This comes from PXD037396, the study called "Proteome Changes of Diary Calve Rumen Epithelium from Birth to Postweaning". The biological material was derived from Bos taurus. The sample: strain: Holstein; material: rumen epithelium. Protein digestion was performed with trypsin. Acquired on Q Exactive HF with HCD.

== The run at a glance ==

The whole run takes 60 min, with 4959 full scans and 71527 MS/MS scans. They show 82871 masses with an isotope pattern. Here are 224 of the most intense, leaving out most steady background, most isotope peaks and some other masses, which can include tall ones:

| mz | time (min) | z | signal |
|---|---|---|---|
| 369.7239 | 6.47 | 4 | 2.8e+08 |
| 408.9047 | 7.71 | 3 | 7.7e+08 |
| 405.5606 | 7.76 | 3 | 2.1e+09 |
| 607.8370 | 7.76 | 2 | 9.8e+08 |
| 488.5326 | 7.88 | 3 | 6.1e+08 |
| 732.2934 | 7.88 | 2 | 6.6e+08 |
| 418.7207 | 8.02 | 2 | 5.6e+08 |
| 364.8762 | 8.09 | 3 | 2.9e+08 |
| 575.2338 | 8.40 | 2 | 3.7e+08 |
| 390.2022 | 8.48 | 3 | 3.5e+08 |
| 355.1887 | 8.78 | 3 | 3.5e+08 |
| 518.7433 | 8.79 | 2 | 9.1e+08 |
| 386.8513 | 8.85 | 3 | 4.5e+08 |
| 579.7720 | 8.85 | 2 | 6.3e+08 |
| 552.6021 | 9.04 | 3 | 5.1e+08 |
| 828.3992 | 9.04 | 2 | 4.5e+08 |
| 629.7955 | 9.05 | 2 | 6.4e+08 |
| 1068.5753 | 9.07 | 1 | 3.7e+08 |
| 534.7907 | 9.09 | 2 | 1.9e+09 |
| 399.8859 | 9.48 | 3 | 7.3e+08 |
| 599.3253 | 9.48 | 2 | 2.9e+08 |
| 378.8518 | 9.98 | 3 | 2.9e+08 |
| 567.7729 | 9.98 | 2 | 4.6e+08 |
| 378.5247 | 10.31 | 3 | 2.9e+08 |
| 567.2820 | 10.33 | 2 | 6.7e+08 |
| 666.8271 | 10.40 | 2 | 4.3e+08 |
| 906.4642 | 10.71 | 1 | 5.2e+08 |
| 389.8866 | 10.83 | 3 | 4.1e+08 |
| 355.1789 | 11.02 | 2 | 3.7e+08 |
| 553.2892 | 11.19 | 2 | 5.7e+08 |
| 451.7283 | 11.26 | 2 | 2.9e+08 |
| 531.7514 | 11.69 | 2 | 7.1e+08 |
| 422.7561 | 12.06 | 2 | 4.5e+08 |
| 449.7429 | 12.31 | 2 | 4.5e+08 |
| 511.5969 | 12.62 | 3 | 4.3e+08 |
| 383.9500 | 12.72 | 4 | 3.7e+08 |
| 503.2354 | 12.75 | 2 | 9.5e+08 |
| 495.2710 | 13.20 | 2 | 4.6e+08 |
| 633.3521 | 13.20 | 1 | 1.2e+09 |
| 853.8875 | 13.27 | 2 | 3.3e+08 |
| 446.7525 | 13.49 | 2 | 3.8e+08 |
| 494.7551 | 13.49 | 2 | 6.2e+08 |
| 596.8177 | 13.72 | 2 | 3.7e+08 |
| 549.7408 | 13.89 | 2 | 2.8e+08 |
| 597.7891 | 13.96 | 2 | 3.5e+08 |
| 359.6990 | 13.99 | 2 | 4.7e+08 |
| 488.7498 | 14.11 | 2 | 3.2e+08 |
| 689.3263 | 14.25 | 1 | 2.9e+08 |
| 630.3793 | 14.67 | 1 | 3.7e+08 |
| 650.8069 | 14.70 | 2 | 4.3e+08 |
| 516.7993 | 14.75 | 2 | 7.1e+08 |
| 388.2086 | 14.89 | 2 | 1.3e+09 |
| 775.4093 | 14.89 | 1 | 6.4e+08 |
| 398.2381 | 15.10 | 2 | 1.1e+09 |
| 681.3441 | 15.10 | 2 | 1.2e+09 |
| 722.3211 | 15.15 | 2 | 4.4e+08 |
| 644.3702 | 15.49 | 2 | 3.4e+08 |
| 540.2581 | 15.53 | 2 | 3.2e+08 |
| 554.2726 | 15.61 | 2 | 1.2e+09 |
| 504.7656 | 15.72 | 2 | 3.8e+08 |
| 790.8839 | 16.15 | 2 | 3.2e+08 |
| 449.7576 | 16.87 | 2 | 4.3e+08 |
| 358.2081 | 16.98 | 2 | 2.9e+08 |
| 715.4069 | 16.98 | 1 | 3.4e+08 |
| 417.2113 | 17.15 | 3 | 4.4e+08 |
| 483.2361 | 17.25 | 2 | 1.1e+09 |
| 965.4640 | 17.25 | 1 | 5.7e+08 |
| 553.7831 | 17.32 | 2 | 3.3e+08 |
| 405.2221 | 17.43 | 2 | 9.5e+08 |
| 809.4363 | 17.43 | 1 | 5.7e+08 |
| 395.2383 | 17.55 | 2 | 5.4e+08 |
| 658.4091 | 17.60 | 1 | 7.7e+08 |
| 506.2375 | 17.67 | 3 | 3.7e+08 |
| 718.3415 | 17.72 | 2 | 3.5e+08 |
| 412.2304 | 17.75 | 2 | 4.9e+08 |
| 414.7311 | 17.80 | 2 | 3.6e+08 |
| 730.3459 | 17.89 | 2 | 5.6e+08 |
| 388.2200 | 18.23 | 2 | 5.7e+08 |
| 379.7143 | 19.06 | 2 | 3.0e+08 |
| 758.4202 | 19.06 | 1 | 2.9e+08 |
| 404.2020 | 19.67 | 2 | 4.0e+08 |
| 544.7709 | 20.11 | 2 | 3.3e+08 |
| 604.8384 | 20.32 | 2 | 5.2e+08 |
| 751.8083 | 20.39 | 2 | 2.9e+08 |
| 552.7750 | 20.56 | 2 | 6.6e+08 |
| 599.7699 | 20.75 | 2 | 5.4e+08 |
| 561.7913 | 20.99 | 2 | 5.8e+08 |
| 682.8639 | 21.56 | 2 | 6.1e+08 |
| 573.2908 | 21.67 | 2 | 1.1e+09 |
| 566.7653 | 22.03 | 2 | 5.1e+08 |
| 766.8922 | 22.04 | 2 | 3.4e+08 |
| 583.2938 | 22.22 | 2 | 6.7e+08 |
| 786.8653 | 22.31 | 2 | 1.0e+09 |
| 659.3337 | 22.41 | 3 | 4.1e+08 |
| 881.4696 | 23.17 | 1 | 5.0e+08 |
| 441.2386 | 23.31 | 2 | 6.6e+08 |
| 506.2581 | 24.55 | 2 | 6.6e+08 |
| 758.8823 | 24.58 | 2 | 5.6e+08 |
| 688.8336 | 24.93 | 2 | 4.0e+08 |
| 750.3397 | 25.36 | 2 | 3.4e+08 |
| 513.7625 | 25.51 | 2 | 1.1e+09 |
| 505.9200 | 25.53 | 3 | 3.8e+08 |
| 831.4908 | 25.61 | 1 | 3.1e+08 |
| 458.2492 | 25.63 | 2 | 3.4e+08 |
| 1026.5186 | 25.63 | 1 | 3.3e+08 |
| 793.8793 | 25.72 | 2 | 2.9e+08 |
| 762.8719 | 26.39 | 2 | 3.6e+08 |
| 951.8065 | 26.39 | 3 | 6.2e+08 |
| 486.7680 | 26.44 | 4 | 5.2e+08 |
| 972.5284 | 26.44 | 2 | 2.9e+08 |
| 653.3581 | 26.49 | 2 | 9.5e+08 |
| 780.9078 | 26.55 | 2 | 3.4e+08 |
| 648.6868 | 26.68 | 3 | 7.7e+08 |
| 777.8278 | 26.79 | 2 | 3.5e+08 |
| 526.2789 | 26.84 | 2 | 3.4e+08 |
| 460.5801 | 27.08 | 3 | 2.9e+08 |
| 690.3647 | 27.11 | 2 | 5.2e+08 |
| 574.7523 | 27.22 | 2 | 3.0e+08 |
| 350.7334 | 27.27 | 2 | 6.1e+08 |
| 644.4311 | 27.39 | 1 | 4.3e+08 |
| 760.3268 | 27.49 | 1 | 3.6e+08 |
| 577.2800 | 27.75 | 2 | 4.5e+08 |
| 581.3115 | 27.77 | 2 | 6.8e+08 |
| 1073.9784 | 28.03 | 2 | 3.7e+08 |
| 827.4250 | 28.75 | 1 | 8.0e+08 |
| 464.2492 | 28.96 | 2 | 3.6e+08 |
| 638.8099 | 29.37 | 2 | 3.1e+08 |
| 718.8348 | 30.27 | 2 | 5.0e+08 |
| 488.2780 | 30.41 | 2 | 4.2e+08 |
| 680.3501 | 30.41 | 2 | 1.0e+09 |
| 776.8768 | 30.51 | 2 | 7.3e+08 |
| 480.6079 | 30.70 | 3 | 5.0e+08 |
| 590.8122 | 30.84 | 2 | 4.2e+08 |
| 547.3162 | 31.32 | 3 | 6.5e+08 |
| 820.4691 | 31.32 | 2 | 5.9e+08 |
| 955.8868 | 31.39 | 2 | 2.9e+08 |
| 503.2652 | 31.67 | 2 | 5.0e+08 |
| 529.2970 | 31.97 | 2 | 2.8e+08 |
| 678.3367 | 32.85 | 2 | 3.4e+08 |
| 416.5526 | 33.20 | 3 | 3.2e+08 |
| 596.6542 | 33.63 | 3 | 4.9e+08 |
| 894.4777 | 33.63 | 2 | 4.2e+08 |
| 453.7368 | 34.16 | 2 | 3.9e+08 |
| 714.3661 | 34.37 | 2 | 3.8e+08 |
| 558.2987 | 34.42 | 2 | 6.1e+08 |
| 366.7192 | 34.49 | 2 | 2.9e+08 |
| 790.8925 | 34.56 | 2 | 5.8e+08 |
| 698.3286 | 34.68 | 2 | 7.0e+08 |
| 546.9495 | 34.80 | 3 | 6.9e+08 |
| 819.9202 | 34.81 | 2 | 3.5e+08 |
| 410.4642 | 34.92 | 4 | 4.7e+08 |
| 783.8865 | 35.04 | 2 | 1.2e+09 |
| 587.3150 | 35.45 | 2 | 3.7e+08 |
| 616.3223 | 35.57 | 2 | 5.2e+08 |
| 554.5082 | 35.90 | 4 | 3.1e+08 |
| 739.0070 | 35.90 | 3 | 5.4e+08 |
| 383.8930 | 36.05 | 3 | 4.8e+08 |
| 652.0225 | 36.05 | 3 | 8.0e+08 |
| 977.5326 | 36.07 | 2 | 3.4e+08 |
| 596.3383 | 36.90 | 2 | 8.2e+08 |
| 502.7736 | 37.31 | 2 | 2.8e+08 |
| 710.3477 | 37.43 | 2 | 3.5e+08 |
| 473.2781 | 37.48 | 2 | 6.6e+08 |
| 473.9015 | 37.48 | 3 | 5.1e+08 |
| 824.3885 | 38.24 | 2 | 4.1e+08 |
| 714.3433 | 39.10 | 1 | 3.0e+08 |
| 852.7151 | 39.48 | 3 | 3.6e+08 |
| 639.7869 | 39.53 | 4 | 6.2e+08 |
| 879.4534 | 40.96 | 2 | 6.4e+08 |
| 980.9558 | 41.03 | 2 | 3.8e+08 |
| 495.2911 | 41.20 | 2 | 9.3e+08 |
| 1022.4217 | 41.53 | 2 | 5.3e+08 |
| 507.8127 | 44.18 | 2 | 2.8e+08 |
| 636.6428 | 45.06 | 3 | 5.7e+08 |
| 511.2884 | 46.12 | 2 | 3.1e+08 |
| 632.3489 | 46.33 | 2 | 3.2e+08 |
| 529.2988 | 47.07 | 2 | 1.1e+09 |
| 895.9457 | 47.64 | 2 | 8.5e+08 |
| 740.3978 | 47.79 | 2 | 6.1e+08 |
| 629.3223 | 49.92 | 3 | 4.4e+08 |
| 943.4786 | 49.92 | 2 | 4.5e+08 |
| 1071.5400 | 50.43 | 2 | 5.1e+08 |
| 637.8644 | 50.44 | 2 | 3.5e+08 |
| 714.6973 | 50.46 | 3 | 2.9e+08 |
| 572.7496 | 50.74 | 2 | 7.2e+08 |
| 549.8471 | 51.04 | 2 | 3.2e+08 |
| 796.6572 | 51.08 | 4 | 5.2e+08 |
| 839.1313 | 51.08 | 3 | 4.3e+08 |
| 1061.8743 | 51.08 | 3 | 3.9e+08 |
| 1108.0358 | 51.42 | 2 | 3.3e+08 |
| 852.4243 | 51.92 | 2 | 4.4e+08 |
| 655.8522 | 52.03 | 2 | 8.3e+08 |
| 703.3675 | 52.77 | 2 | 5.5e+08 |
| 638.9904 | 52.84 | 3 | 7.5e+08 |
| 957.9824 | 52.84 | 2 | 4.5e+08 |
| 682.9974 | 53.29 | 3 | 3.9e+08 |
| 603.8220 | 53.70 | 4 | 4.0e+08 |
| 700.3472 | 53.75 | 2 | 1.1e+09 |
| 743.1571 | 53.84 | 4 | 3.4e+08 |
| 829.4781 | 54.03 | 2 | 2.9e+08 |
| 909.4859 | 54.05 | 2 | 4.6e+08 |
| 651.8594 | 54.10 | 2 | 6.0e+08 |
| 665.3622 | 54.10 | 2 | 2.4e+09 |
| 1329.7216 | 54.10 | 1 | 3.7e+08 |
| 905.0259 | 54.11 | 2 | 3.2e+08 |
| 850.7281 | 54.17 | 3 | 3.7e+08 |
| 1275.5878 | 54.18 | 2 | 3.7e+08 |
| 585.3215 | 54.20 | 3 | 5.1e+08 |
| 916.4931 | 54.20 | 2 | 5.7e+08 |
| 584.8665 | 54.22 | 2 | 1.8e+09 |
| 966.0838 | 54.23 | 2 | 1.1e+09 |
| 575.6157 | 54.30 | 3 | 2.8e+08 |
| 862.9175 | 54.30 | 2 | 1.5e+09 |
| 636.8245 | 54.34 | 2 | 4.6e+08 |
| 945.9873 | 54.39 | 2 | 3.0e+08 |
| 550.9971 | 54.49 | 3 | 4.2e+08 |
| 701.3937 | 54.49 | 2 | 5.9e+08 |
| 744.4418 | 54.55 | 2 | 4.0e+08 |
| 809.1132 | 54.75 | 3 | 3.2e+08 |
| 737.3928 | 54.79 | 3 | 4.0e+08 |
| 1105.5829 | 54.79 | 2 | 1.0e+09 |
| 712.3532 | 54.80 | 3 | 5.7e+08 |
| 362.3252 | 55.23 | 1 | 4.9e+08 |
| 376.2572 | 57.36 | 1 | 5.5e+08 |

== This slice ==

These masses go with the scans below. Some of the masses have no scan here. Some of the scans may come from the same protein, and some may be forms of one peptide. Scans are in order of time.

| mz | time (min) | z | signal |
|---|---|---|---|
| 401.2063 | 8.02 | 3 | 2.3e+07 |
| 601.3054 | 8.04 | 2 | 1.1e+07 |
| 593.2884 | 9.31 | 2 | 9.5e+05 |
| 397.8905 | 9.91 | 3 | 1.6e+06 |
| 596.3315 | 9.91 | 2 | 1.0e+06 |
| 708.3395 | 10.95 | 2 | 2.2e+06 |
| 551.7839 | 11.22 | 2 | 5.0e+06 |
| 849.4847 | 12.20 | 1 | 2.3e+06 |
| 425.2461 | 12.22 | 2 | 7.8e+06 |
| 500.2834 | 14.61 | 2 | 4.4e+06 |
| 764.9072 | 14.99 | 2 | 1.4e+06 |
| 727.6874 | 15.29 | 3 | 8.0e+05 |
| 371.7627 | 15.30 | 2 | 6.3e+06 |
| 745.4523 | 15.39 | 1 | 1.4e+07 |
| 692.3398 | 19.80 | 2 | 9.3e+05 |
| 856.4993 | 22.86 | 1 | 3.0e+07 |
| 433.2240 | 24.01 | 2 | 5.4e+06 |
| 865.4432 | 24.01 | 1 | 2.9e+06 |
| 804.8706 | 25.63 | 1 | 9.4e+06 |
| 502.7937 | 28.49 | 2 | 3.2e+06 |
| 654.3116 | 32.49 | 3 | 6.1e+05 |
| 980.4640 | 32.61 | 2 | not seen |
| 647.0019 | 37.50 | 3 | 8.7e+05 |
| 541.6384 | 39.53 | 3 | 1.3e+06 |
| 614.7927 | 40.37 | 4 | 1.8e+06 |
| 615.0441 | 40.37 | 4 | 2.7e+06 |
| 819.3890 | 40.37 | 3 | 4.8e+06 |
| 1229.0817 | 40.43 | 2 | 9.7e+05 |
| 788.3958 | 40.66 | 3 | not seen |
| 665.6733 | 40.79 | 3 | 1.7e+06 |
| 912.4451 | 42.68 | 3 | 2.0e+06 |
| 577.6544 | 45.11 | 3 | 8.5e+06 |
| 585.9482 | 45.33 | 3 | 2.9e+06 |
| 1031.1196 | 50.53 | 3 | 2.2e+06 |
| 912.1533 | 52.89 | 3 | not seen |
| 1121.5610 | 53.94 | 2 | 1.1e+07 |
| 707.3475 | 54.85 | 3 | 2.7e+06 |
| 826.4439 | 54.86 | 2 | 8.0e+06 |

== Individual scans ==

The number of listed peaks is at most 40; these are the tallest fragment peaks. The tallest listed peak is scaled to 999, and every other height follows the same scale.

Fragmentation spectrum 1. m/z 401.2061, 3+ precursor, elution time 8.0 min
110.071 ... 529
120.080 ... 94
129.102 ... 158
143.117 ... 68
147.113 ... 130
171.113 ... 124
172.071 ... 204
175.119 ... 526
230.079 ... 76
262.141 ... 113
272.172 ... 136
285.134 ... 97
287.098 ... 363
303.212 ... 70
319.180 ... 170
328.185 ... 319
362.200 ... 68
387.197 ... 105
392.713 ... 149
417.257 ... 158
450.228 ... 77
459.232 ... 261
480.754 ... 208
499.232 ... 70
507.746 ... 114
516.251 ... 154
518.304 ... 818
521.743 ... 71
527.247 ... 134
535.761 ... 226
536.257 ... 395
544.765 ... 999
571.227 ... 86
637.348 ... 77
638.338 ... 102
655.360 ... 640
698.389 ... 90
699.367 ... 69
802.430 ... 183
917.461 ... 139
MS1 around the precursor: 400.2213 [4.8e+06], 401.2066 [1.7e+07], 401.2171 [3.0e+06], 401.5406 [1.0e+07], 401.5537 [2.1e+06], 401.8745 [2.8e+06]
Candidate: LGNDFHTNKR - almost certain
Source protein: Small ribosomal subunit protein eS17 (RPS17, A0A140T832)
Peak annotations: {"imm(H)": 110.071, "imm(F)": 120.080, "a2": 143.117, "b2": 171.113, "GN internal": 172.071, "y1": 175.119, "FH internal": 285.134, "GND internal": 287.098, "y2": 303.212, "y5-H2O++": 319.180, "y5++": 328.185, "y6-H2O++": 392.713, "y3": 417.257, "y7-H2O++": 450.228, "y7++": 459.232, "y8-NH3++": 507.746, "y8++": 516.251, "y4": 518.304, "y9-H2O++": 535.761, "y9++": 544.765, "y5-H2O": 637.348, "y5-NH3": 638.338, "y5": 655.360, "y6": 802.430, "y7": 917.461}

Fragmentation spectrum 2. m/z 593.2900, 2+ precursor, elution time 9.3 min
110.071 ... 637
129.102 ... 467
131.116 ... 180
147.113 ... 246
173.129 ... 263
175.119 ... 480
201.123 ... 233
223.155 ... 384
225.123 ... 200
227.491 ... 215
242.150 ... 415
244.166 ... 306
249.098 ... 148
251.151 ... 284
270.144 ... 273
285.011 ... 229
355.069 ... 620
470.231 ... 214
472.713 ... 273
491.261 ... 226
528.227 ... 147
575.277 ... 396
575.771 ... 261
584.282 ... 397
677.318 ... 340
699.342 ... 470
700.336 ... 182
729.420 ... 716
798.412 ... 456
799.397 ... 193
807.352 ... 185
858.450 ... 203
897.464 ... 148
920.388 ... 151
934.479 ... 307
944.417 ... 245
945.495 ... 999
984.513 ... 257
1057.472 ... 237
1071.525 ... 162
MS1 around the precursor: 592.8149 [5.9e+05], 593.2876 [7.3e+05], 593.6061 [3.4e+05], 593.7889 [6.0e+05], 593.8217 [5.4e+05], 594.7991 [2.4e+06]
Candidate: KGSVSC[Carbamidomethyl]GTSFR - about even; or IQDINDNEPK - less likely
Different peptides fit this precursor.
Source protein: Wings apart-like protein homolog (WAPL, E1BGC3), if the peptide is right
Peak annotations (first sequence): {"y1": 175.119, "precursor-H2O++": 584.282, "y10": 1057.472}

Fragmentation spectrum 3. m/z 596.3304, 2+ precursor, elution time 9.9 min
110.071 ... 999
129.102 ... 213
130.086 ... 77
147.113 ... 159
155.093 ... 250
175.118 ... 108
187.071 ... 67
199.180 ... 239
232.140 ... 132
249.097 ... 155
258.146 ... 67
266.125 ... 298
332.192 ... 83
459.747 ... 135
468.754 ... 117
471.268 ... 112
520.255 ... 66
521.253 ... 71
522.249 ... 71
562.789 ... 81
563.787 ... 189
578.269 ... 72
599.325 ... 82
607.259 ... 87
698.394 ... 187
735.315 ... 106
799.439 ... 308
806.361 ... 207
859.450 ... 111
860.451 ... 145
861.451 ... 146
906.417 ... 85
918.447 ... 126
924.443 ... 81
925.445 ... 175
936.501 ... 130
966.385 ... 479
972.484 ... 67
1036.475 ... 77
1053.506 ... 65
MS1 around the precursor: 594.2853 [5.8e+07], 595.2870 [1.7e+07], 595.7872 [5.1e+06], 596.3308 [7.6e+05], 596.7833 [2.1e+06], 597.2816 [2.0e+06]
Candidate: AAIHTVQPAAGR - almost certain
Source protein: EPS8 like 1 (EPS8L1, A0ABI0P7P4)
Peak annotations: {"imm(H)": 110.071, "y1": 175.118, "y2": 232.140, "y9-H2O++": 459.747, "y9++": 468.754, "y5": 471.268, "y6": 599.325, "y7": 698.394, "y8": 799.439, "y9": 936.501}
Probably co-isolated: IIC[Carbamidomethyl]AQQC[Carbamidomethyl]SGR [z=2] - y5 607.259, y6 735.315, y7 806.361, y8 966.385

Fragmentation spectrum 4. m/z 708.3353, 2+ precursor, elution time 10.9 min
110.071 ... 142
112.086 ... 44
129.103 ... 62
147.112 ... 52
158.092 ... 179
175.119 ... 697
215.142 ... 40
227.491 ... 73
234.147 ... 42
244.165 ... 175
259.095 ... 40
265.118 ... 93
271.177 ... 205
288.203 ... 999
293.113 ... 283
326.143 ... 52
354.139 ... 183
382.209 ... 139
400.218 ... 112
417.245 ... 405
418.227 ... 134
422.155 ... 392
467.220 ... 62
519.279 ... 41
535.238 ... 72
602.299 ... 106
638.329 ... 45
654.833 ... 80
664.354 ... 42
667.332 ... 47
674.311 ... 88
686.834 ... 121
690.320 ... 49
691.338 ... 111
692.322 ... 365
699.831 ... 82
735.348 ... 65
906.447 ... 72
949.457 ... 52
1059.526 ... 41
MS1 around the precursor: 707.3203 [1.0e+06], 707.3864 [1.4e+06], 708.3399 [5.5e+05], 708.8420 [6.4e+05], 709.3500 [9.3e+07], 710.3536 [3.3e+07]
Candidate: no reliable match

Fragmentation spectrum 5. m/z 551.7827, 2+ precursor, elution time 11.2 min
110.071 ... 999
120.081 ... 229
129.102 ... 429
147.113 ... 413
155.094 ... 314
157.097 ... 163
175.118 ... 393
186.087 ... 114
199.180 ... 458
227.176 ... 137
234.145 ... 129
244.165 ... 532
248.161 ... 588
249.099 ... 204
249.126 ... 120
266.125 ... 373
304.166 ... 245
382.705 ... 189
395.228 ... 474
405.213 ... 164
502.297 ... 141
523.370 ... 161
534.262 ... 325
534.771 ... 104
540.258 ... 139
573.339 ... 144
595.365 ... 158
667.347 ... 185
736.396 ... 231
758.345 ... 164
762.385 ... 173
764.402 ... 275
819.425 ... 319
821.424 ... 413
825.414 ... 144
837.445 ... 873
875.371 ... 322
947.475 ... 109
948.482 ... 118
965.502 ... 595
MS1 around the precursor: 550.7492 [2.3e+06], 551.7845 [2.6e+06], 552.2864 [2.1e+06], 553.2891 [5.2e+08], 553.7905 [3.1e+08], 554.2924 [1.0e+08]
Candidate: HQTYAVVER - almost certain
Source protein: Ras-related protein Rab-25 (RAB25, Q58DW6)
Peak annotations: {"imm(H)": 110.071, "y1": 175.118, "b2-NH3": 249.099, "b2": 266.125, "y4": 502.297, "y5": 573.339, "y6": 736.396, "y7": 837.445, "y8-NH3": 948.482, "y8": 965.502}

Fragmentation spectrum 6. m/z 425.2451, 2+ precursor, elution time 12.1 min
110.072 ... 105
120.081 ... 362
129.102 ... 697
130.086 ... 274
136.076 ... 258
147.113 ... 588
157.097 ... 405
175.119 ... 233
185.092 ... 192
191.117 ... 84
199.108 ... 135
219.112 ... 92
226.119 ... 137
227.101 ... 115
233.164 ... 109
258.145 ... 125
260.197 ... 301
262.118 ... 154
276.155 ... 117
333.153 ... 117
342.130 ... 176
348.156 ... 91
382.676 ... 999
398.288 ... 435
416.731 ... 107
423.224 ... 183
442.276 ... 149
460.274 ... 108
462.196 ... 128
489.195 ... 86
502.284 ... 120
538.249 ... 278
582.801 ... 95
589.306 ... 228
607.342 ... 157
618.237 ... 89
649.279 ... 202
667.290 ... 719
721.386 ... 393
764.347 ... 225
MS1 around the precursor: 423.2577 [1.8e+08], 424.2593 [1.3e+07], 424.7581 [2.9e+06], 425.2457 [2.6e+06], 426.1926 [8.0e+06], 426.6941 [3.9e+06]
Candidate: KNFAELK - almost certain
Source protein: Large ribosomal subunit protein uL30 (RPL7, Q58DT1)
Peak annotations: {"imm(F)": 120.081, "y1-H2O": 129.102, "y1-NH3": 130.086, "y1": 147.113, "b2-NH3": 226.119, "y2": 260.197, "NFA internal": 333.153, "FAE internal": 348.156, "precursor-NH3++": 416.731, "y4": 460.274, "NFAE internal": 462.196, "y5": 607.342, "y6": 721.386}

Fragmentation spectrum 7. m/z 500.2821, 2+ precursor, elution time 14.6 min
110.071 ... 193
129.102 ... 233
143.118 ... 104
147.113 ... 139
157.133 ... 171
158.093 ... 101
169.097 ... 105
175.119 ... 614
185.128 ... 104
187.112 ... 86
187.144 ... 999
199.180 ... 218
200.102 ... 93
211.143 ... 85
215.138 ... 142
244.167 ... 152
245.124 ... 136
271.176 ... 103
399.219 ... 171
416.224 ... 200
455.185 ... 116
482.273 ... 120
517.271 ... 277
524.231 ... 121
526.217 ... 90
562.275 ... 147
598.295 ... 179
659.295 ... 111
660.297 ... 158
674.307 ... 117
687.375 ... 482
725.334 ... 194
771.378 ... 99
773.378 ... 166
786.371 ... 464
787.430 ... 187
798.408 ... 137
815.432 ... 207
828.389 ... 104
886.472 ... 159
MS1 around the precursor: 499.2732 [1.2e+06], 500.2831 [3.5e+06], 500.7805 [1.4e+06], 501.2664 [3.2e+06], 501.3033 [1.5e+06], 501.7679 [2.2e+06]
Candidate: LAQGLTGPSR - almost certain
Source protein: EPS8 like 1 (EPS8L1, A0ABI0P7P4)
Peak annotations: {"a2": 157.133, "y1-NH3": 158.093, "y1": 175.119, "b2": 185.128, "y2-NH3": 245.124, "y8-H2O++": 399.219, "y4": 416.224, "y5": 517.271, "y7": 687.375, "y8-NH3": 798.408, "y8": 815.432, "y9": 886.472}

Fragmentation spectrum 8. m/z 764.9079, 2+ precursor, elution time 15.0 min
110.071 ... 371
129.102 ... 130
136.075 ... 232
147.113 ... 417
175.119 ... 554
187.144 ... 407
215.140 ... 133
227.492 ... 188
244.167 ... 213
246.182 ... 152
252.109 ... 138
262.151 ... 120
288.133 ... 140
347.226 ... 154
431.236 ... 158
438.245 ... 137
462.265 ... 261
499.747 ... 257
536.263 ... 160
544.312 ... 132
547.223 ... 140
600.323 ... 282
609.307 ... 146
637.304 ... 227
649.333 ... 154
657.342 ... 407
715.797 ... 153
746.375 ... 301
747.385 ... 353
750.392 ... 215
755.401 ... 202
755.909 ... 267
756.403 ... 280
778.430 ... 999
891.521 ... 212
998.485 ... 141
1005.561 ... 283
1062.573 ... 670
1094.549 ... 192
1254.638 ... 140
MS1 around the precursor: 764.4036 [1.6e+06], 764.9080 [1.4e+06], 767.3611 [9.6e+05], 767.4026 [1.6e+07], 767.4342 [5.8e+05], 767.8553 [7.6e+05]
Candidate: TINHGNLPHLQQR via the M+1 peak - almost certain
Source protein: V-set and immunoglobulin domain containing 8 (VSIG8, A0AAA9T246)
Peak annotations: {"imm(H)": 110.071, "y1": 175.119, "a2": 187.144, "b2": 215.140, "NH internal": 252.109, "y3": 431.236, "y4": 544.312, "y10++": 600.323, "a6": 609.307, "b6": 637.304, "y11++": 657.342, "b7": 750.392, "precursor-H2O++": 755.401, "precursor-NH3++": 755.909, "y6": 778.430, "y7": 891.521, "y8": 1005.561, "y9": 1062.573}

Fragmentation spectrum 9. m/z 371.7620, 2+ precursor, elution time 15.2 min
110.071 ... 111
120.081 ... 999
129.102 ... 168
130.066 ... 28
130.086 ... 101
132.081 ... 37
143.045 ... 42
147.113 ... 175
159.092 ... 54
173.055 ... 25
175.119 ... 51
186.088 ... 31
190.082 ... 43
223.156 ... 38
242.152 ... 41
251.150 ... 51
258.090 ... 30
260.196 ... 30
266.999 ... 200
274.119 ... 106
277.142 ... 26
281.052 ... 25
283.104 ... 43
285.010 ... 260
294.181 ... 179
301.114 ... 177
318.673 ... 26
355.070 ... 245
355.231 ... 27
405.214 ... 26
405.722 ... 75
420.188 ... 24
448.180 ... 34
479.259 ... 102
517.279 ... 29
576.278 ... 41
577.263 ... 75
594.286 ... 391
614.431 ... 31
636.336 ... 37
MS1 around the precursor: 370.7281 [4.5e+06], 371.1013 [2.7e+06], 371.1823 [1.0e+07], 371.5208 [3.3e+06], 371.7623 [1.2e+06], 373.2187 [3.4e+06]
Candidate: LGALKLK - about even
Peak annotations: {"y1-H2O": 129.102, "y1-NH3": 130.086, "y1": 147.113, "b3": 242.152, "y2": 260.196, "b4": 355.231}

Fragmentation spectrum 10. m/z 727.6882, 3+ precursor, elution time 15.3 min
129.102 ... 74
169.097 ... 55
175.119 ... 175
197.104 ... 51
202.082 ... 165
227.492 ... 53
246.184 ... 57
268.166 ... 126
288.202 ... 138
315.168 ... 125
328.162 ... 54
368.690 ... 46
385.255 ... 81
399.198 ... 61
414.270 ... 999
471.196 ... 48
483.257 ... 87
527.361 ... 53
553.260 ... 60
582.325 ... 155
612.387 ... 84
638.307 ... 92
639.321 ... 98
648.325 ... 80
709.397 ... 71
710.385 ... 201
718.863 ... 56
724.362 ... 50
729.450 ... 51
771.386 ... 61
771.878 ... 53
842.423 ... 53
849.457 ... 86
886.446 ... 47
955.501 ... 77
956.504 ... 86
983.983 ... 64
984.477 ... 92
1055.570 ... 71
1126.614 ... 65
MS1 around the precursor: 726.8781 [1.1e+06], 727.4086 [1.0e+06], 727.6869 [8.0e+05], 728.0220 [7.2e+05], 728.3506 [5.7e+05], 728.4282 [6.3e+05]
Candidate: GRPQAEPIPEAEETC[Carbamidomethyl]RPSR via the M+1 peak - highly likely
Source protein: EPS8 like 1 (EPS8L1, A0ABI0P7P4)
Peak annotations: {"y1": 175.119, "b2-NH3": 197.104, "b7++": 368.690, "y9++": 553.260, "b6": 639.321, "b8": 849.457}

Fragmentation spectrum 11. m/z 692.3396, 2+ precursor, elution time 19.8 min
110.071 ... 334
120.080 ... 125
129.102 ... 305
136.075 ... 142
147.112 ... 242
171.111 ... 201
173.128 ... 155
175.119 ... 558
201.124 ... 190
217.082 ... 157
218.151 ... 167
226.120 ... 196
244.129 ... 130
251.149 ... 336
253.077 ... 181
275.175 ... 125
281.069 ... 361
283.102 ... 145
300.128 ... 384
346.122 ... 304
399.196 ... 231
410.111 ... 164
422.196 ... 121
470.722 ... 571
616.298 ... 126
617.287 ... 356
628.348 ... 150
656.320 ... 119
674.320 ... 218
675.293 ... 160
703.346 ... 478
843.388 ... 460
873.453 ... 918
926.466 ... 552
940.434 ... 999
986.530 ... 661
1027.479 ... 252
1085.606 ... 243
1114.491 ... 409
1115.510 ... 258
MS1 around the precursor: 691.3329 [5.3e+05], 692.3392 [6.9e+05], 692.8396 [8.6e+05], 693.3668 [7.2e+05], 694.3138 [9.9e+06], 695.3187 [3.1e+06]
Candidate: IGVSSPPEPDETR - almost certain
Source protein: Transforming acidic coiled-coil containing protein 2 (TACC2, A0A3Q1N9Q2)
Peak annotations: {"b2": 171.111, "y1": 175.119, "GVS-H2O internal": 226.120, "GVS internal": 244.129, "DET internal": 346.122, "y7++": 422.196, "y8++": 470.722, "y5": 617.287, "y7": 843.388, "y8": 940.434, "y9": 1027.479, "y10": 1114.491}

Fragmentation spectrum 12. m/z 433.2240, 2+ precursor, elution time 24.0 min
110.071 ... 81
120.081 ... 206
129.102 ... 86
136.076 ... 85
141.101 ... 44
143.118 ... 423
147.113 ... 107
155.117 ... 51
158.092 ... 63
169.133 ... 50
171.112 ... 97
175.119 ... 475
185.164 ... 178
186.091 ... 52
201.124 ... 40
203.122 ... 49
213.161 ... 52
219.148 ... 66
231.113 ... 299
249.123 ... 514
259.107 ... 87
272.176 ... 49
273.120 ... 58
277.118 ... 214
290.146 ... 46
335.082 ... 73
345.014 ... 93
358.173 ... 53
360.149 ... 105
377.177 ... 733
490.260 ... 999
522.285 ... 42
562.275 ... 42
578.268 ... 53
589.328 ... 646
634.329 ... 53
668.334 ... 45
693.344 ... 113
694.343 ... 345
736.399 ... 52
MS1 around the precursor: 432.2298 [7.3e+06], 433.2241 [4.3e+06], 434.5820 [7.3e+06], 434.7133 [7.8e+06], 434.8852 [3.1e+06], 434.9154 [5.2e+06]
Candidate: EFVISDR - almost certain
Source protein: Coactosin-like protein (COTL1, Q2HJ57)
Peak annotations: {"imm(F)": 120.081, "y1-NH3": 158.092, "y1": 175.119, "VI-CO internal": 185.164, "IS internal": 201.124, "VI internal": 213.161, "a2": 249.123, "b2-H2O": 259.107, "y2-NH3": 273.120, "b2": 277.118, "y2": 290.146, "b3-H2O": 358.173, "y3-NH3": 360.149, "y3": 377.177, "y4": 490.260, "y5": 589.328, "y6": 736.399}

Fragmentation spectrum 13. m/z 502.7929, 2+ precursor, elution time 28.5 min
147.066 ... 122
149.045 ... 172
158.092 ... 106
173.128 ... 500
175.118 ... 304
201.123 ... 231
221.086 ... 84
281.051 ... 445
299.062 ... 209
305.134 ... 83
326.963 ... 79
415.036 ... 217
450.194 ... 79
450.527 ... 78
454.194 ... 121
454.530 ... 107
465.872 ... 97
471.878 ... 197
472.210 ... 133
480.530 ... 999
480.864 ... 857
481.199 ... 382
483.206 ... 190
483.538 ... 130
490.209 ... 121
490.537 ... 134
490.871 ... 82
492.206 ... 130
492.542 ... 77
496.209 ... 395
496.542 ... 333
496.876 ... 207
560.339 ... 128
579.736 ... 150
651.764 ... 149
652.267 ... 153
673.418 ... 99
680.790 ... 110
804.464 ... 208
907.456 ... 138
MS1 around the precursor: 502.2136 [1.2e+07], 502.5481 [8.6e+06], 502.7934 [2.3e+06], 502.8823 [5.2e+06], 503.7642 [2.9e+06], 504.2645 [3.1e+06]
Candidate: TVMLGTAAIK - highly likely
Source protein: Ras-related protein Rab-25 (RAB25, Q58DW6)
Peak annotations: {"a2": 173.128, "b2": 201.123, "y6": 560.339, "y7": 673.418, "y8": 804.464}

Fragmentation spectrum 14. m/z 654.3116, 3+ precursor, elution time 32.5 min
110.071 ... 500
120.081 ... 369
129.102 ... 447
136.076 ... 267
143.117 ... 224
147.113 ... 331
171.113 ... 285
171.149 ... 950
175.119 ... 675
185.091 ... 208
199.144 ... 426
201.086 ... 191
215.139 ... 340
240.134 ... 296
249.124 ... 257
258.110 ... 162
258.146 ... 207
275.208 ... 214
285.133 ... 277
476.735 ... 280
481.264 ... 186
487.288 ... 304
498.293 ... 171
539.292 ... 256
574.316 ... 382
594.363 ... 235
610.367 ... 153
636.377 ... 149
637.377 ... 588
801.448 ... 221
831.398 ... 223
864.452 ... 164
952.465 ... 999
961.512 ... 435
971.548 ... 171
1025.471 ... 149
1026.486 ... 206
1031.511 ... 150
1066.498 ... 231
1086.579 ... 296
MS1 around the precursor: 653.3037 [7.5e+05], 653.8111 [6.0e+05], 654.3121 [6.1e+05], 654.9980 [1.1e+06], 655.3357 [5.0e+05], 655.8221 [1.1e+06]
Candidate: no reliable match

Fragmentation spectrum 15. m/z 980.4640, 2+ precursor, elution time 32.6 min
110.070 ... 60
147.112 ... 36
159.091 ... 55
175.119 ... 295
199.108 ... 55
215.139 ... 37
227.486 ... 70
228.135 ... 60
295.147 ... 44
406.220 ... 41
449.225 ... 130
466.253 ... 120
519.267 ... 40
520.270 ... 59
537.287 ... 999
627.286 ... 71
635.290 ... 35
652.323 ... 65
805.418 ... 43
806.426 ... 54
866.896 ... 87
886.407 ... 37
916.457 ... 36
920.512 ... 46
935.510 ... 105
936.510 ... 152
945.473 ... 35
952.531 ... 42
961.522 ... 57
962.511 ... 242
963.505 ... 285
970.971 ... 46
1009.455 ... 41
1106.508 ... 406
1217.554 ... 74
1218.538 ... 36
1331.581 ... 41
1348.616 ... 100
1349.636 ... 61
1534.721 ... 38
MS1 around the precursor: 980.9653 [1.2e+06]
Candidate: LNPTWNQPNQDTEAGFK - highly likely
Source protein: MYG1 exonuclease (MYG1, Q58DG1)
Peak annotations: {"y1": 147.112, "imm(W)": 159.091, "b2": 228.135, "PTWNQ internal": 627.286, "y6": 652.323, "y15++": 866.896, "y9": 1009.455, "y10": 1106.508, "y11-NH3": 1217.554, "y12-NH3": 1331.581, "y12": 1348.616, "y13": 1534.721}

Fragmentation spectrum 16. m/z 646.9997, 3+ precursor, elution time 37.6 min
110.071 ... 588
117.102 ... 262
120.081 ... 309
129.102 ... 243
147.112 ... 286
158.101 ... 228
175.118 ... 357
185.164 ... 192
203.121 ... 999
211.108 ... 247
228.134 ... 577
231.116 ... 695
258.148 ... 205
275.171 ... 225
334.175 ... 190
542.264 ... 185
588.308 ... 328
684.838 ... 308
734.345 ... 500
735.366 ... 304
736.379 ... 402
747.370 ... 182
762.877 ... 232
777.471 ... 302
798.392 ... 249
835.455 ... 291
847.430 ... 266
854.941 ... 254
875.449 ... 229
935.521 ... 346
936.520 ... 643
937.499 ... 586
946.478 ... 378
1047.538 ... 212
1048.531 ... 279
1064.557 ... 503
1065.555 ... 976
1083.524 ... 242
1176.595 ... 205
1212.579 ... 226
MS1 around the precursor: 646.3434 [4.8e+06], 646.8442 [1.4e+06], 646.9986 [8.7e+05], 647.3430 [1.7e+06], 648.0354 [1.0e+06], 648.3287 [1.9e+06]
Candidate: MVLAGVGVEHAQLVEC[Carbamidomethyl]AR - almost certain
Source protein: Mitochondrial-processing peptidase subunit alpha (PMPCA, Q0P5M8)
Peak annotations: {"imm(H)": 110.071, "y1": 175.118, "a2": 203.121, "AGV internal": 228.134, "b2": 231.116, "y9++": 542.264, "b12-NH3++": 588.308, "y12++": 684.838, "y6": 747.370, "y14++": 762.877, "y15++": 798.392, "b16++": 847.430, "y16++": 854.941, "y7": 875.449, "y8": 946.478, "b11": 1064.557, "y9": 1083.524, "y10": 1212.579}

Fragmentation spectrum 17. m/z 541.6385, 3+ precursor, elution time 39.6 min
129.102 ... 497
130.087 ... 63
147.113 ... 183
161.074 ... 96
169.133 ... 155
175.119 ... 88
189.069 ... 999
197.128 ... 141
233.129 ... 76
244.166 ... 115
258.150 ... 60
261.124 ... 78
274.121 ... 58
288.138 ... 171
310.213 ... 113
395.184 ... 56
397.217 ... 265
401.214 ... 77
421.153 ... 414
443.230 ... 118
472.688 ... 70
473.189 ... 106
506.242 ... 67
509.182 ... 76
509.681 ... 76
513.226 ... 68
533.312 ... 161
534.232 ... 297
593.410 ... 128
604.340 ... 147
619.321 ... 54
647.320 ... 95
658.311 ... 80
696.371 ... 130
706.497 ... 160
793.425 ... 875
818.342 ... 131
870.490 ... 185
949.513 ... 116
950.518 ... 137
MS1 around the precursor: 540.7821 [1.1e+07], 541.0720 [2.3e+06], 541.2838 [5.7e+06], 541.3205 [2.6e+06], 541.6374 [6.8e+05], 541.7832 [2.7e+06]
Candidate: RPLLLLVC[Carbamidomethyl]QEPER - highly likely
Source protein: EPS8 like 1 (EPS8L1, A0ABI0P7P4)
Peak annotations: {"y1": 175.119, "y3": 401.214, "y4-NH3": 513.226, "b5": 593.410, "y5": 658.311, "b6": 706.497, "y6": 818.342}
Probably co-isolated: MGVPYC[Carbamidomethyl]IIK [z=2] - y1 147.113, b2 189.069, b3 288.138, y4 533.312, y5 696.371, y6 793.425, y8 949.513

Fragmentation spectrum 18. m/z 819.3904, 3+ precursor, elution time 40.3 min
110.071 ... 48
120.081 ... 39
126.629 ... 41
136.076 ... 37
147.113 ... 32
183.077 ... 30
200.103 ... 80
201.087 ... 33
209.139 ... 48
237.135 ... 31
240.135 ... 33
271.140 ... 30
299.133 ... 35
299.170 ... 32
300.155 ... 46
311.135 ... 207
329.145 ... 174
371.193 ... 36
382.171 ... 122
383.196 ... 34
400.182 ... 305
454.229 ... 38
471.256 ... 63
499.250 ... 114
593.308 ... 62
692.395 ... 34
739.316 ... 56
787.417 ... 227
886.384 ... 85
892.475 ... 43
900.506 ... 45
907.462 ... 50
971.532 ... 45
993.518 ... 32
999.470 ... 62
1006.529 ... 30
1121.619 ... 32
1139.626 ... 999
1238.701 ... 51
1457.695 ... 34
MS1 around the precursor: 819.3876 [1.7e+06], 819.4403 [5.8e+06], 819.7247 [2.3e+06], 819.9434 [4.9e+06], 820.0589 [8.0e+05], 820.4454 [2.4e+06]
Candidate: HVGEGC[Carbamidomethyl]VFIYC[Carbamidomethyl]QVGEKPYWK - highly likely
Source protein: Thioredoxin domain-containing protein 17 (TXNDC17, A0AAA9T355)
Peak annotations: {"imm(H)": 110.071, "imm(F)": 120.081, "imm(Y)": 136.076, "y1": 147.113, "a2": 209.139, "b2": 237.135, "y7++": 454.229, "y4": 593.308, "b7": 739.316, "b8": 886.384, "y7": 907.462, "b9": 999.470, "y8": 1006.529, "y11": 1457.695}

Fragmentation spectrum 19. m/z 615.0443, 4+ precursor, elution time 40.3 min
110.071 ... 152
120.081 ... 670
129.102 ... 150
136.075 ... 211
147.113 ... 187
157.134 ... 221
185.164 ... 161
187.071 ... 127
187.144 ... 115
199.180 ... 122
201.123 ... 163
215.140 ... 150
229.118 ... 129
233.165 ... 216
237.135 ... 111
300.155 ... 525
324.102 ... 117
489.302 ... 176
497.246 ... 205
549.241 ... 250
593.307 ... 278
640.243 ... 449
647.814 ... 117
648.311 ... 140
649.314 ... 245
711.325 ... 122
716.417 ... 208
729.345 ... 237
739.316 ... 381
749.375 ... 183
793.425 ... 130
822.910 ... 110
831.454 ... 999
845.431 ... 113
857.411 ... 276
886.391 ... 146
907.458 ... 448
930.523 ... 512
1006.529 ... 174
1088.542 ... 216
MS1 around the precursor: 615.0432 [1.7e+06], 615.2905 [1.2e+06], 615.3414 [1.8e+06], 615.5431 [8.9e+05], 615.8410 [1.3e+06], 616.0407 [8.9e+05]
Candidate: HVGEGC[Carbamidomethyl]VFIYC[Carbamidomethyl]QVGEKPYWK via the M+1 peak - almost certain
Source protein: Thioredoxin domain-containing protein 17 (TXNDC17, A0AAA9T355)
Peak annotations: {"imm(H)": 110.071, "imm(F)": 120.081, "y1-H2O": 129.102, "imm(Y)": 136.075, "y1": 147.113, "b2": 237.135, "y4": 593.307, "b6": 640.243, "y10++": 647.814, "y10++ M+1": 648.311, "a7": 711.325, "y11++": 729.345, "b7": 739.316, "b8": 886.391, "y7": 907.458, "y8": 1006.529}

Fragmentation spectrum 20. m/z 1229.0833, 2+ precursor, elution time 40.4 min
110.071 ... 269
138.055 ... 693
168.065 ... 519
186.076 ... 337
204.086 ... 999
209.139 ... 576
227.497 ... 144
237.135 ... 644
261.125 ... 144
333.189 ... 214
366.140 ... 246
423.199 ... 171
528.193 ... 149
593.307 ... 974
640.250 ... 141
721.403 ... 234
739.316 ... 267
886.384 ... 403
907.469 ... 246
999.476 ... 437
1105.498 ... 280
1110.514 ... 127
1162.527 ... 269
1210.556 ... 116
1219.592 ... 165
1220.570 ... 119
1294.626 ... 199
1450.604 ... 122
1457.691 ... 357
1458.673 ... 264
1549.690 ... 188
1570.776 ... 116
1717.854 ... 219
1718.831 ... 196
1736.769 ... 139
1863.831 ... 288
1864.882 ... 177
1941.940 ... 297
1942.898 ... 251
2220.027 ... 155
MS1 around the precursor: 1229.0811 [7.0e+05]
Candidate: HVGEGC[Carbamidomethyl]VFIYC[Carbamidomethyl]QVGEKPYWK via the M+1 peak - almost certain
Source protein: Thioredoxin domain-containing protein 17 (TXNDC17, A0AAA9T355)
Peak annotations: {"imm(H)": 110.071, "a2": 209.139, "b2": 237.135, "PY internal": 261.125, "y2": 333.189, "b4": 423.199, "y4": 593.307, "b6": 640.250, "y5": 721.403, "b7": 739.316, "b8": 886.384, "y7": 907.469, "b9": 999.476, "y18++": 1110.514, "b10": 1162.527, "precursor-H2O++": 1219.592, "y10": 1294.626, "b12": 1450.604, "y11": 1457.691, "b13": 1549.690, "y12": 1570.776, "y13": 1717.854, "b16": 1863.831, "b17-H2O": 1942.898, "y18": 2220.027}

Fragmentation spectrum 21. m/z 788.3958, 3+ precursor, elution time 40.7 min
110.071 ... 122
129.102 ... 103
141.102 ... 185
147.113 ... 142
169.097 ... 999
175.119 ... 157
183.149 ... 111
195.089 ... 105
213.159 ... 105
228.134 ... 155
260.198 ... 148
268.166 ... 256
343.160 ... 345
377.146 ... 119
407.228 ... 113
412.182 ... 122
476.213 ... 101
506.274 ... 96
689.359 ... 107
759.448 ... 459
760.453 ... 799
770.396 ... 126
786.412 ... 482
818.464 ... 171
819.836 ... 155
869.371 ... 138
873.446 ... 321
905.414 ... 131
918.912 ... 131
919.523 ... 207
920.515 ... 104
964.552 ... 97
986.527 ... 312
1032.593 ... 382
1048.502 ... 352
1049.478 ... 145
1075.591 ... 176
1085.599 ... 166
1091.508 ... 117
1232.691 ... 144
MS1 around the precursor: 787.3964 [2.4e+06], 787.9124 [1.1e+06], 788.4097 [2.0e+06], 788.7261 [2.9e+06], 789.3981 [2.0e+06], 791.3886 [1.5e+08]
Candidate: PAVPLC[Carbamidomethyl]WSEGHFTHGNDVVLK - highly likely
Source protein: V-set and immunoglobulin domain containing 8 (VSIG8, A0AAA9T246)
Peak annotations: {"imm(H)": 110.071, "y1-H2O": 129.102, "a2": 141.102, "y1": 147.113, "b2": 169.097, "y2": 260.198, "b3": 268.166, "y18++": 1048.502}

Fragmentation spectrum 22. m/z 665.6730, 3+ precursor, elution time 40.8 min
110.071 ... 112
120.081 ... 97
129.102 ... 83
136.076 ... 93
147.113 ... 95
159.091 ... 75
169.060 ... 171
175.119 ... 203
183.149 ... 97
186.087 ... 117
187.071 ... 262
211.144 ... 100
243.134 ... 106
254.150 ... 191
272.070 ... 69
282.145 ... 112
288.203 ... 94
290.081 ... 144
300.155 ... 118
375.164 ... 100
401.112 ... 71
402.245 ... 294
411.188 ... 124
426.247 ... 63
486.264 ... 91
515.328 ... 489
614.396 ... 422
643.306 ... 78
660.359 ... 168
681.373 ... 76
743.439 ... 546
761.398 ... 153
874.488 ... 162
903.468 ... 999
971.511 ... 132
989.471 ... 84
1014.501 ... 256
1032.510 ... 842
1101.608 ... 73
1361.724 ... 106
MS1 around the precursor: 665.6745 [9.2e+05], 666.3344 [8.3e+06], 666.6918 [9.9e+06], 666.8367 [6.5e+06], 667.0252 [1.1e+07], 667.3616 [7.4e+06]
Candidate: GQEGYVPYNILTPHPGPR - highly likely
Source protein: EPS8 like 1 (EPS8L1, A0ABI0P7P4)
Peak annotations: {"imm(H)": 110.071, "imm(Y)": 136.076, "b2-NH3": 169.060, "y1": 175.119, "b2": 186.087, "y4": 426.247, "y6": 660.359, "y12++": 681.373, "y7": 761.398, "y8": 874.488, "y10": 1101.608, "y12": 1361.724}
Probably co-isolated: EGIEC[Carbamidomethyl]EVINLR [z=2] - b2 187.071, y2 288.203, b3 300.155, y3 402.245, y4 515.328, y5 614.396, y6 743.439, y7 903.468, y8 1032.510

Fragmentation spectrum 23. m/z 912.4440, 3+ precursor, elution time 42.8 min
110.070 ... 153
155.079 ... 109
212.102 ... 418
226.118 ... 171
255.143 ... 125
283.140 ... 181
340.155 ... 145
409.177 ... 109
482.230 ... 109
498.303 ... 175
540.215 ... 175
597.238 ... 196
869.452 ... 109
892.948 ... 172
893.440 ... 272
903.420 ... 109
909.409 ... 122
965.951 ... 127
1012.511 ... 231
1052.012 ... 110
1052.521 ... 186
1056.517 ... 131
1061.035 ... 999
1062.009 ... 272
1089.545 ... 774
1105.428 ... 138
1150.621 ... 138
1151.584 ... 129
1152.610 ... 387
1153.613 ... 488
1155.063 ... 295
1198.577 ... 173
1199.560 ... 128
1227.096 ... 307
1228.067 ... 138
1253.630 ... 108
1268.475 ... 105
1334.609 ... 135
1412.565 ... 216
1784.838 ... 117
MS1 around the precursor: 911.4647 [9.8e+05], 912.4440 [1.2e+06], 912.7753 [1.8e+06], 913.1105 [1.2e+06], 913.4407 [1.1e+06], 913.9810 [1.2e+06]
Candidate: GGPAGSMGPPAAPSSFRPEDELEHLTK - highly likely
Source protein: LIM domain containing preferred translocation partner in lipoma (LPP, E1BMD6)
Peak annotations: {"imm(H)": 110.070, "b3": 212.102, "GPA internal": 226.118, "a4": 255.143, "b4": 283.140, "y4": 498.303, "b8-H2O": 597.238, "y15++": 892.948, "y26+++": 893.440, "y18++": 1012.511, "y19-NH3++": 1052.521, "y19++": 1061.035, "y20++": 1089.545, "y21++": 1155.063, "y22++": 1198.577, "y23++": 1227.096}

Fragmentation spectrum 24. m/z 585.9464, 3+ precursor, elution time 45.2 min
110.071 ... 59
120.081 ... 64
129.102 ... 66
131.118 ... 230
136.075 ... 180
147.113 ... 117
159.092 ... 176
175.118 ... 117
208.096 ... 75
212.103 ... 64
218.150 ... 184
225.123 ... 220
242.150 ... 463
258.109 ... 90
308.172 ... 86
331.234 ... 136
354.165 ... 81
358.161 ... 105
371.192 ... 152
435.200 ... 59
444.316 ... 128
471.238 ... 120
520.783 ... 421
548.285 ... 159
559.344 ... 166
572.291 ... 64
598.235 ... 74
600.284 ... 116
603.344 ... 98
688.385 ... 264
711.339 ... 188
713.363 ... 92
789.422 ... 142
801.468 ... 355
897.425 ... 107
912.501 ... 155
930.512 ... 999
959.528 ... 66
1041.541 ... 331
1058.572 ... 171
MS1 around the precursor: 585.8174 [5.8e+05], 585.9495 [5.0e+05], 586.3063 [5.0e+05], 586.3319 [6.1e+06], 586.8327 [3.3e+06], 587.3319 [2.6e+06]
Candidate: VAHYPYQWYLMER - almost certain
Source protein: NADH dehydrogenase [ubiquinone] 1 alpha subcomplex subunit 1 (NDUFA1, Q02377)
Peak annotations: {"imm(H)": 110.071, "imm(Y)": 136.075, "imm(W)": 159.092, "y1": 175.118, "b3": 308.172, "y3": 435.200, "b4": 471.238, "y4": 548.285, "y6": 897.425}

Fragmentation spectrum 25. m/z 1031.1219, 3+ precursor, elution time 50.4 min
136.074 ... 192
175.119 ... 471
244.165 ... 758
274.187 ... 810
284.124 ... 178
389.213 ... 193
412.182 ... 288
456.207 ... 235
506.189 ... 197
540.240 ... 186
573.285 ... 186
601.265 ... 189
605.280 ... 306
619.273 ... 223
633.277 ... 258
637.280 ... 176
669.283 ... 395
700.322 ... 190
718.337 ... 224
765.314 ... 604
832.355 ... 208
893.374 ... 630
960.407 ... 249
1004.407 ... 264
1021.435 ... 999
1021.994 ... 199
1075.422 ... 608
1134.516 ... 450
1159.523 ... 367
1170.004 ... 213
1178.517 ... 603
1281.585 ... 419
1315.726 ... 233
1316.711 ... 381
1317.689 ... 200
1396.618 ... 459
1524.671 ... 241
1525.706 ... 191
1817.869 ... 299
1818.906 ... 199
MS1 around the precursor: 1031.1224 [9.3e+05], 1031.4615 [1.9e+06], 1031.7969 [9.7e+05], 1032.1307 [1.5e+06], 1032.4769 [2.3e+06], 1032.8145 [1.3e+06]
Candidate: YDGSTIVPGEQGAEYQDFIQQC[Carbamidomethyl]TDDVR - almost certain
Source protein: Coactosin-like protein (COTL1, Q2HJ57)
Peak annotations: {"imm(Y)": 136.074, "y1": 175.119, "y2": 274.187, "PGE internal": 284.124, "y3": 389.213, "PGEQ internal": 412.182, "b5-H2O": 506.189, "PGEQGA internal": 540.240, "b6-H2O": 619.273, "b6": 637.280, "b7-H2O": 718.337, "y6": 765.314, "y7": 893.374, "y8-NH3": 1004.407, "y8": 1021.435, "y9": 1134.516, "y20-NH3++": 1170.004, "y20++": 1178.517, "y10": 1281.585, "y11": 1396.618, "y12": 1524.671}

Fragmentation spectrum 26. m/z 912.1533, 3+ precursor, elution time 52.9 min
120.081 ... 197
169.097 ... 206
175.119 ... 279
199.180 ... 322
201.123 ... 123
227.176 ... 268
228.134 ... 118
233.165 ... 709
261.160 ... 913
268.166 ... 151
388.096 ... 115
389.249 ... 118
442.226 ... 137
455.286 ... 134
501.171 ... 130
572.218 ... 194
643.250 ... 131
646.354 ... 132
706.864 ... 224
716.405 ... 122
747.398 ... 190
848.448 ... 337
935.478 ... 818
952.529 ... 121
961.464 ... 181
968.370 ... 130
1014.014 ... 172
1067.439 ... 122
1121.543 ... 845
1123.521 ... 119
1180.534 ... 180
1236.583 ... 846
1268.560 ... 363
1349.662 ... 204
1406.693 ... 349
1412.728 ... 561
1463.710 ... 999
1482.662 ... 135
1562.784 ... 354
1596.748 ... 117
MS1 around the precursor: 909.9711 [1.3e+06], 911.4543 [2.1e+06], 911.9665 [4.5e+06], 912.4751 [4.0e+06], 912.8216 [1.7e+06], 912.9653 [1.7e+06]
Candidate: GKPAVAALGDLSELPAYEHVQAALASR - about even
Source protein: Mitochondrial-processing peptidase subunit alpha (PMPCA, Q0P5M8), if the peptide is right
Peak annotations: {"b2-NH3": 169.097, "y1": 175.119, "y13++": 706.864, "y7": 716.405, "y9": 952.529, "y19++": 1014.014, "y13": 1412.728}
Probably co-isolated: LILDVFC[Carbamidomethyl]GSQMHFVR [z=2] - b2 227.176, b4 455.286, y8 961.464, y10 1268.560, y12 1482.662

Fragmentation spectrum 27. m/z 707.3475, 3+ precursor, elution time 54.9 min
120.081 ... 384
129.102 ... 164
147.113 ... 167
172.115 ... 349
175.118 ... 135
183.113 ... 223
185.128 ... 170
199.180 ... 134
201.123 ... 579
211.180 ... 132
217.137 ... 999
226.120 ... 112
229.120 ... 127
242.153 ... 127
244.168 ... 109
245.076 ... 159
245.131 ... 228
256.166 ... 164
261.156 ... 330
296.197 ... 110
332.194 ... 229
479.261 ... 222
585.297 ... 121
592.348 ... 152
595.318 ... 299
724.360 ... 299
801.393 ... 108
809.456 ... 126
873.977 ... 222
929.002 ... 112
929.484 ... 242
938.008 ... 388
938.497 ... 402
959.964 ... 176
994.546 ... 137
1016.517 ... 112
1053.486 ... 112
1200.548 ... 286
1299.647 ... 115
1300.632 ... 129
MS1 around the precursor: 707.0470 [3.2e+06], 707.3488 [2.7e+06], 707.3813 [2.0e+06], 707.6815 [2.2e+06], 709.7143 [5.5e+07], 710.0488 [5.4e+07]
Candidate: EVDILNHVFDDVESFVSR - highly likely
Source protein: EPS8 like 1 (EPS8L1, A0ABI0P7P4)
Peak annotations: {"imm(F)": 120.081, "y1": 175.118, "a2": 201.123, "b2": 229.120, "y5": 595.318, "y6": 724.360, "y9": 1053.486, "y10": 1200.548}

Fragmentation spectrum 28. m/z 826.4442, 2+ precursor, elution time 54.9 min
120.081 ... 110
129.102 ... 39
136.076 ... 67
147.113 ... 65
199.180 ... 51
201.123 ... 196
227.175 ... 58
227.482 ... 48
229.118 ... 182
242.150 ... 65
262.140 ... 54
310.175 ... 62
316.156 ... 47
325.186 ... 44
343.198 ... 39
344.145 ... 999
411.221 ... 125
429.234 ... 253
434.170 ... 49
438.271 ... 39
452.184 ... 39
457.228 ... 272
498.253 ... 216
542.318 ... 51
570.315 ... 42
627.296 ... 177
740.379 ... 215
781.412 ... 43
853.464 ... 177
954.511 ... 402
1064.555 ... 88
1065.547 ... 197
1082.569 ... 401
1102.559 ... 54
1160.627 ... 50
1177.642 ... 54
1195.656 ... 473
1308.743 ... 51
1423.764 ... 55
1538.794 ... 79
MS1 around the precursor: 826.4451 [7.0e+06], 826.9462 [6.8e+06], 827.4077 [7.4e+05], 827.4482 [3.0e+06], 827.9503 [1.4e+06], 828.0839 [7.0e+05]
Candidate: IDDILQTLLESTYK - almost certain
Source protein: Lanosterol 14-alpha demethylase (CYP51A1, Q4PJW3)
Peak annotations: {"y1-H2O": 129.102, "imm(Y)": 136.076, "y1": 147.113, "IL-CO internal": 199.180, "a2": 201.123, "IL internal": 227.175, "b2": 229.118, "LQ internal": 242.150, "y2": 310.175, "LQT-H2O internal": 325.186, "LQT internal": 343.198, "b3": 344.145, "y3": 411.221, "a4": 429.234, "b4": 457.228, "y4": 498.253, "a5": 542.318, "b5": 570.315, "y5": 627.296, "y6": 740.379, "b7-H2O": 781.412, "y7": 853.464, "y8": 954.511, "y9-H2O": 1064.555, "y9-NH3": 1065.547, "y9": 1082.569, "y10-H2O": 1177.642, "y10": 1195.656, "y11": 1308.743, "y12": 1423.764, "y13": 1538.794}

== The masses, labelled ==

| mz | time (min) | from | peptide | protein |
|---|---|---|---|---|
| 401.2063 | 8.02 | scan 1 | LGNDFHTNKR | RPS17 |
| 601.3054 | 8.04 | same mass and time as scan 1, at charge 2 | LGNDFHTNKR | RPS17 |
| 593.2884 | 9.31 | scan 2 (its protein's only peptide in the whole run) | KGSVSC[Carbamidomethyl]GTSFR (uncertain) | WAPL, if the peptide is right (rests on one peptide) |
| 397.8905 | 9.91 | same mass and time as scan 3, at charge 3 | AAIHTVQPAAGR | EPS8L1 |
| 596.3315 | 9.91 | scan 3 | AAIHTVQPAAGR | EPS8L1 |
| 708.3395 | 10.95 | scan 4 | not assigned | - |
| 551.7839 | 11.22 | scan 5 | HQTYAVVER | RAB25 |
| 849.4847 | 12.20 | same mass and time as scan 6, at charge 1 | KNFAELK | RPL7 |
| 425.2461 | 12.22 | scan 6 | KNFAELK | RPL7 |
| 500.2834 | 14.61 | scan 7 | LAQGLTGPSR | EPS8L1 |
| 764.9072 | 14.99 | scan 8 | TINHGNLPHLQQR via the M+1 peak | VSIG8 |
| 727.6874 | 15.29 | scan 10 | GRPQAEPIPEAEETC[Carbamidomethyl]RPSR via the M+1 peak | EPS8L1 |
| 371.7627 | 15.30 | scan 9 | LGALKLK (uncertain) | - |
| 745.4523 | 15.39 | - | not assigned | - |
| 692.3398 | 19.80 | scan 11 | IGVSSPPEPDETR | TACC2 |
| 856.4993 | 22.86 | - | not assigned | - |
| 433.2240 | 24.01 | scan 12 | EFVISDR | COTL1 |
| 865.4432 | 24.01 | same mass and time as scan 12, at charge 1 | EFVISDR | COTL1 |
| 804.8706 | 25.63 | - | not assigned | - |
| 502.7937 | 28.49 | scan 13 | TVMLGTAAIK | RAB25 |
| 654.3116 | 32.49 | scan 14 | not assigned | - |
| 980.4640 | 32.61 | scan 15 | LNPTWNQPNQDTEAGFK | MYG1 |
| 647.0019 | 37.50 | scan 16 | MVLAGVGVEHAQLVEC[Carbamidomethyl]AR | PMPCA |
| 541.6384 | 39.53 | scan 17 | RPLLLLVC[Carbamidomethyl]QEPER | EPS8L1 |
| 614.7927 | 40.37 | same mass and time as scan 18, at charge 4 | HVGEGC[Carbamidomethyl]VFIYC[Carbamidomethyl]QVGEKPYWK | TXNDC17 |
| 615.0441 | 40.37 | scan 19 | HVGEGC[Carbamidomethyl]VFIYC[Carbamidomethyl]QVGEKPYWK via the M+1 peak | TXNDC17 |
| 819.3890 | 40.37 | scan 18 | HVGEGC[Carbamidomethyl]VFIYC[Carbamidomethyl]QVGEKPYWK | TXNDC17 |
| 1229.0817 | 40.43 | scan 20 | HVGEGC[Carbamidomethyl]VFIYC[Carbamidomethyl]QVGEKPYWK via the M+1 peak | TXNDC17 |
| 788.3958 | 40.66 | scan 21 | PAVPLC[Carbamidomethyl]WSEGHFTHGNDVVLK | VSIG8 |
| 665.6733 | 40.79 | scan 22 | GQEGYVPYNILTPHPGPR | EPS8L1 |
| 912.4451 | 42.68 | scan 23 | GGPAGSMGPPAAPSSFRPEDELEHLTK | LPP |
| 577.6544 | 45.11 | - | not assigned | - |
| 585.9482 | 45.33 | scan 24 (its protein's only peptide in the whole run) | VAHYPYQWYLMER | NDUFA1 (rests on one peptide) |
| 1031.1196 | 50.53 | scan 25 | YDGSTIVPGEQGAEYQDFIQQC[Carbamidomethyl]TDDVR | COTL1 |
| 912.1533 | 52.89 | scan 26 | GKPAVAALGDLSELPAYEHVQAALASR (uncertain) | PMPCA, if the peptide is right |
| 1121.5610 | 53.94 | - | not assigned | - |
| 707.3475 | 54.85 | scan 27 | EVDILNHVFDDVESFVSR | EPS8L1 |
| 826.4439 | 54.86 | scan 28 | IDDILQTLLESTYK | CYP51A1 |

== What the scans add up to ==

- Scans 3, 7, 10, 17, 22 and 27: 6 peptides of EPS8 like 1 (EPS8L1, A0ABI0P7P4). These scans cover residues 179-191, 260-290, 319-336, 583-600 and 700-709 of its 814 residues.
- Scans 5 and 13: 2 peptides of Ras-related protein Rab-25 (RAB25, Q58DW6). These scans cover residues 53-62 and 97-105 of its 213 residues.
- Scans 8 and 21: 2 peptides of V-set and immunoglobulin domain containing 8 (VSIG8, A0AAA9T246). These scans cover residues 74-86 and 136-156 of its 439 residues.
- Scans 12 and 25: 2 peptides of Coactosin-like protein (COTL1, Q2HJ57). These scans cover residues 31-57 and 111-117 of its 142 residues.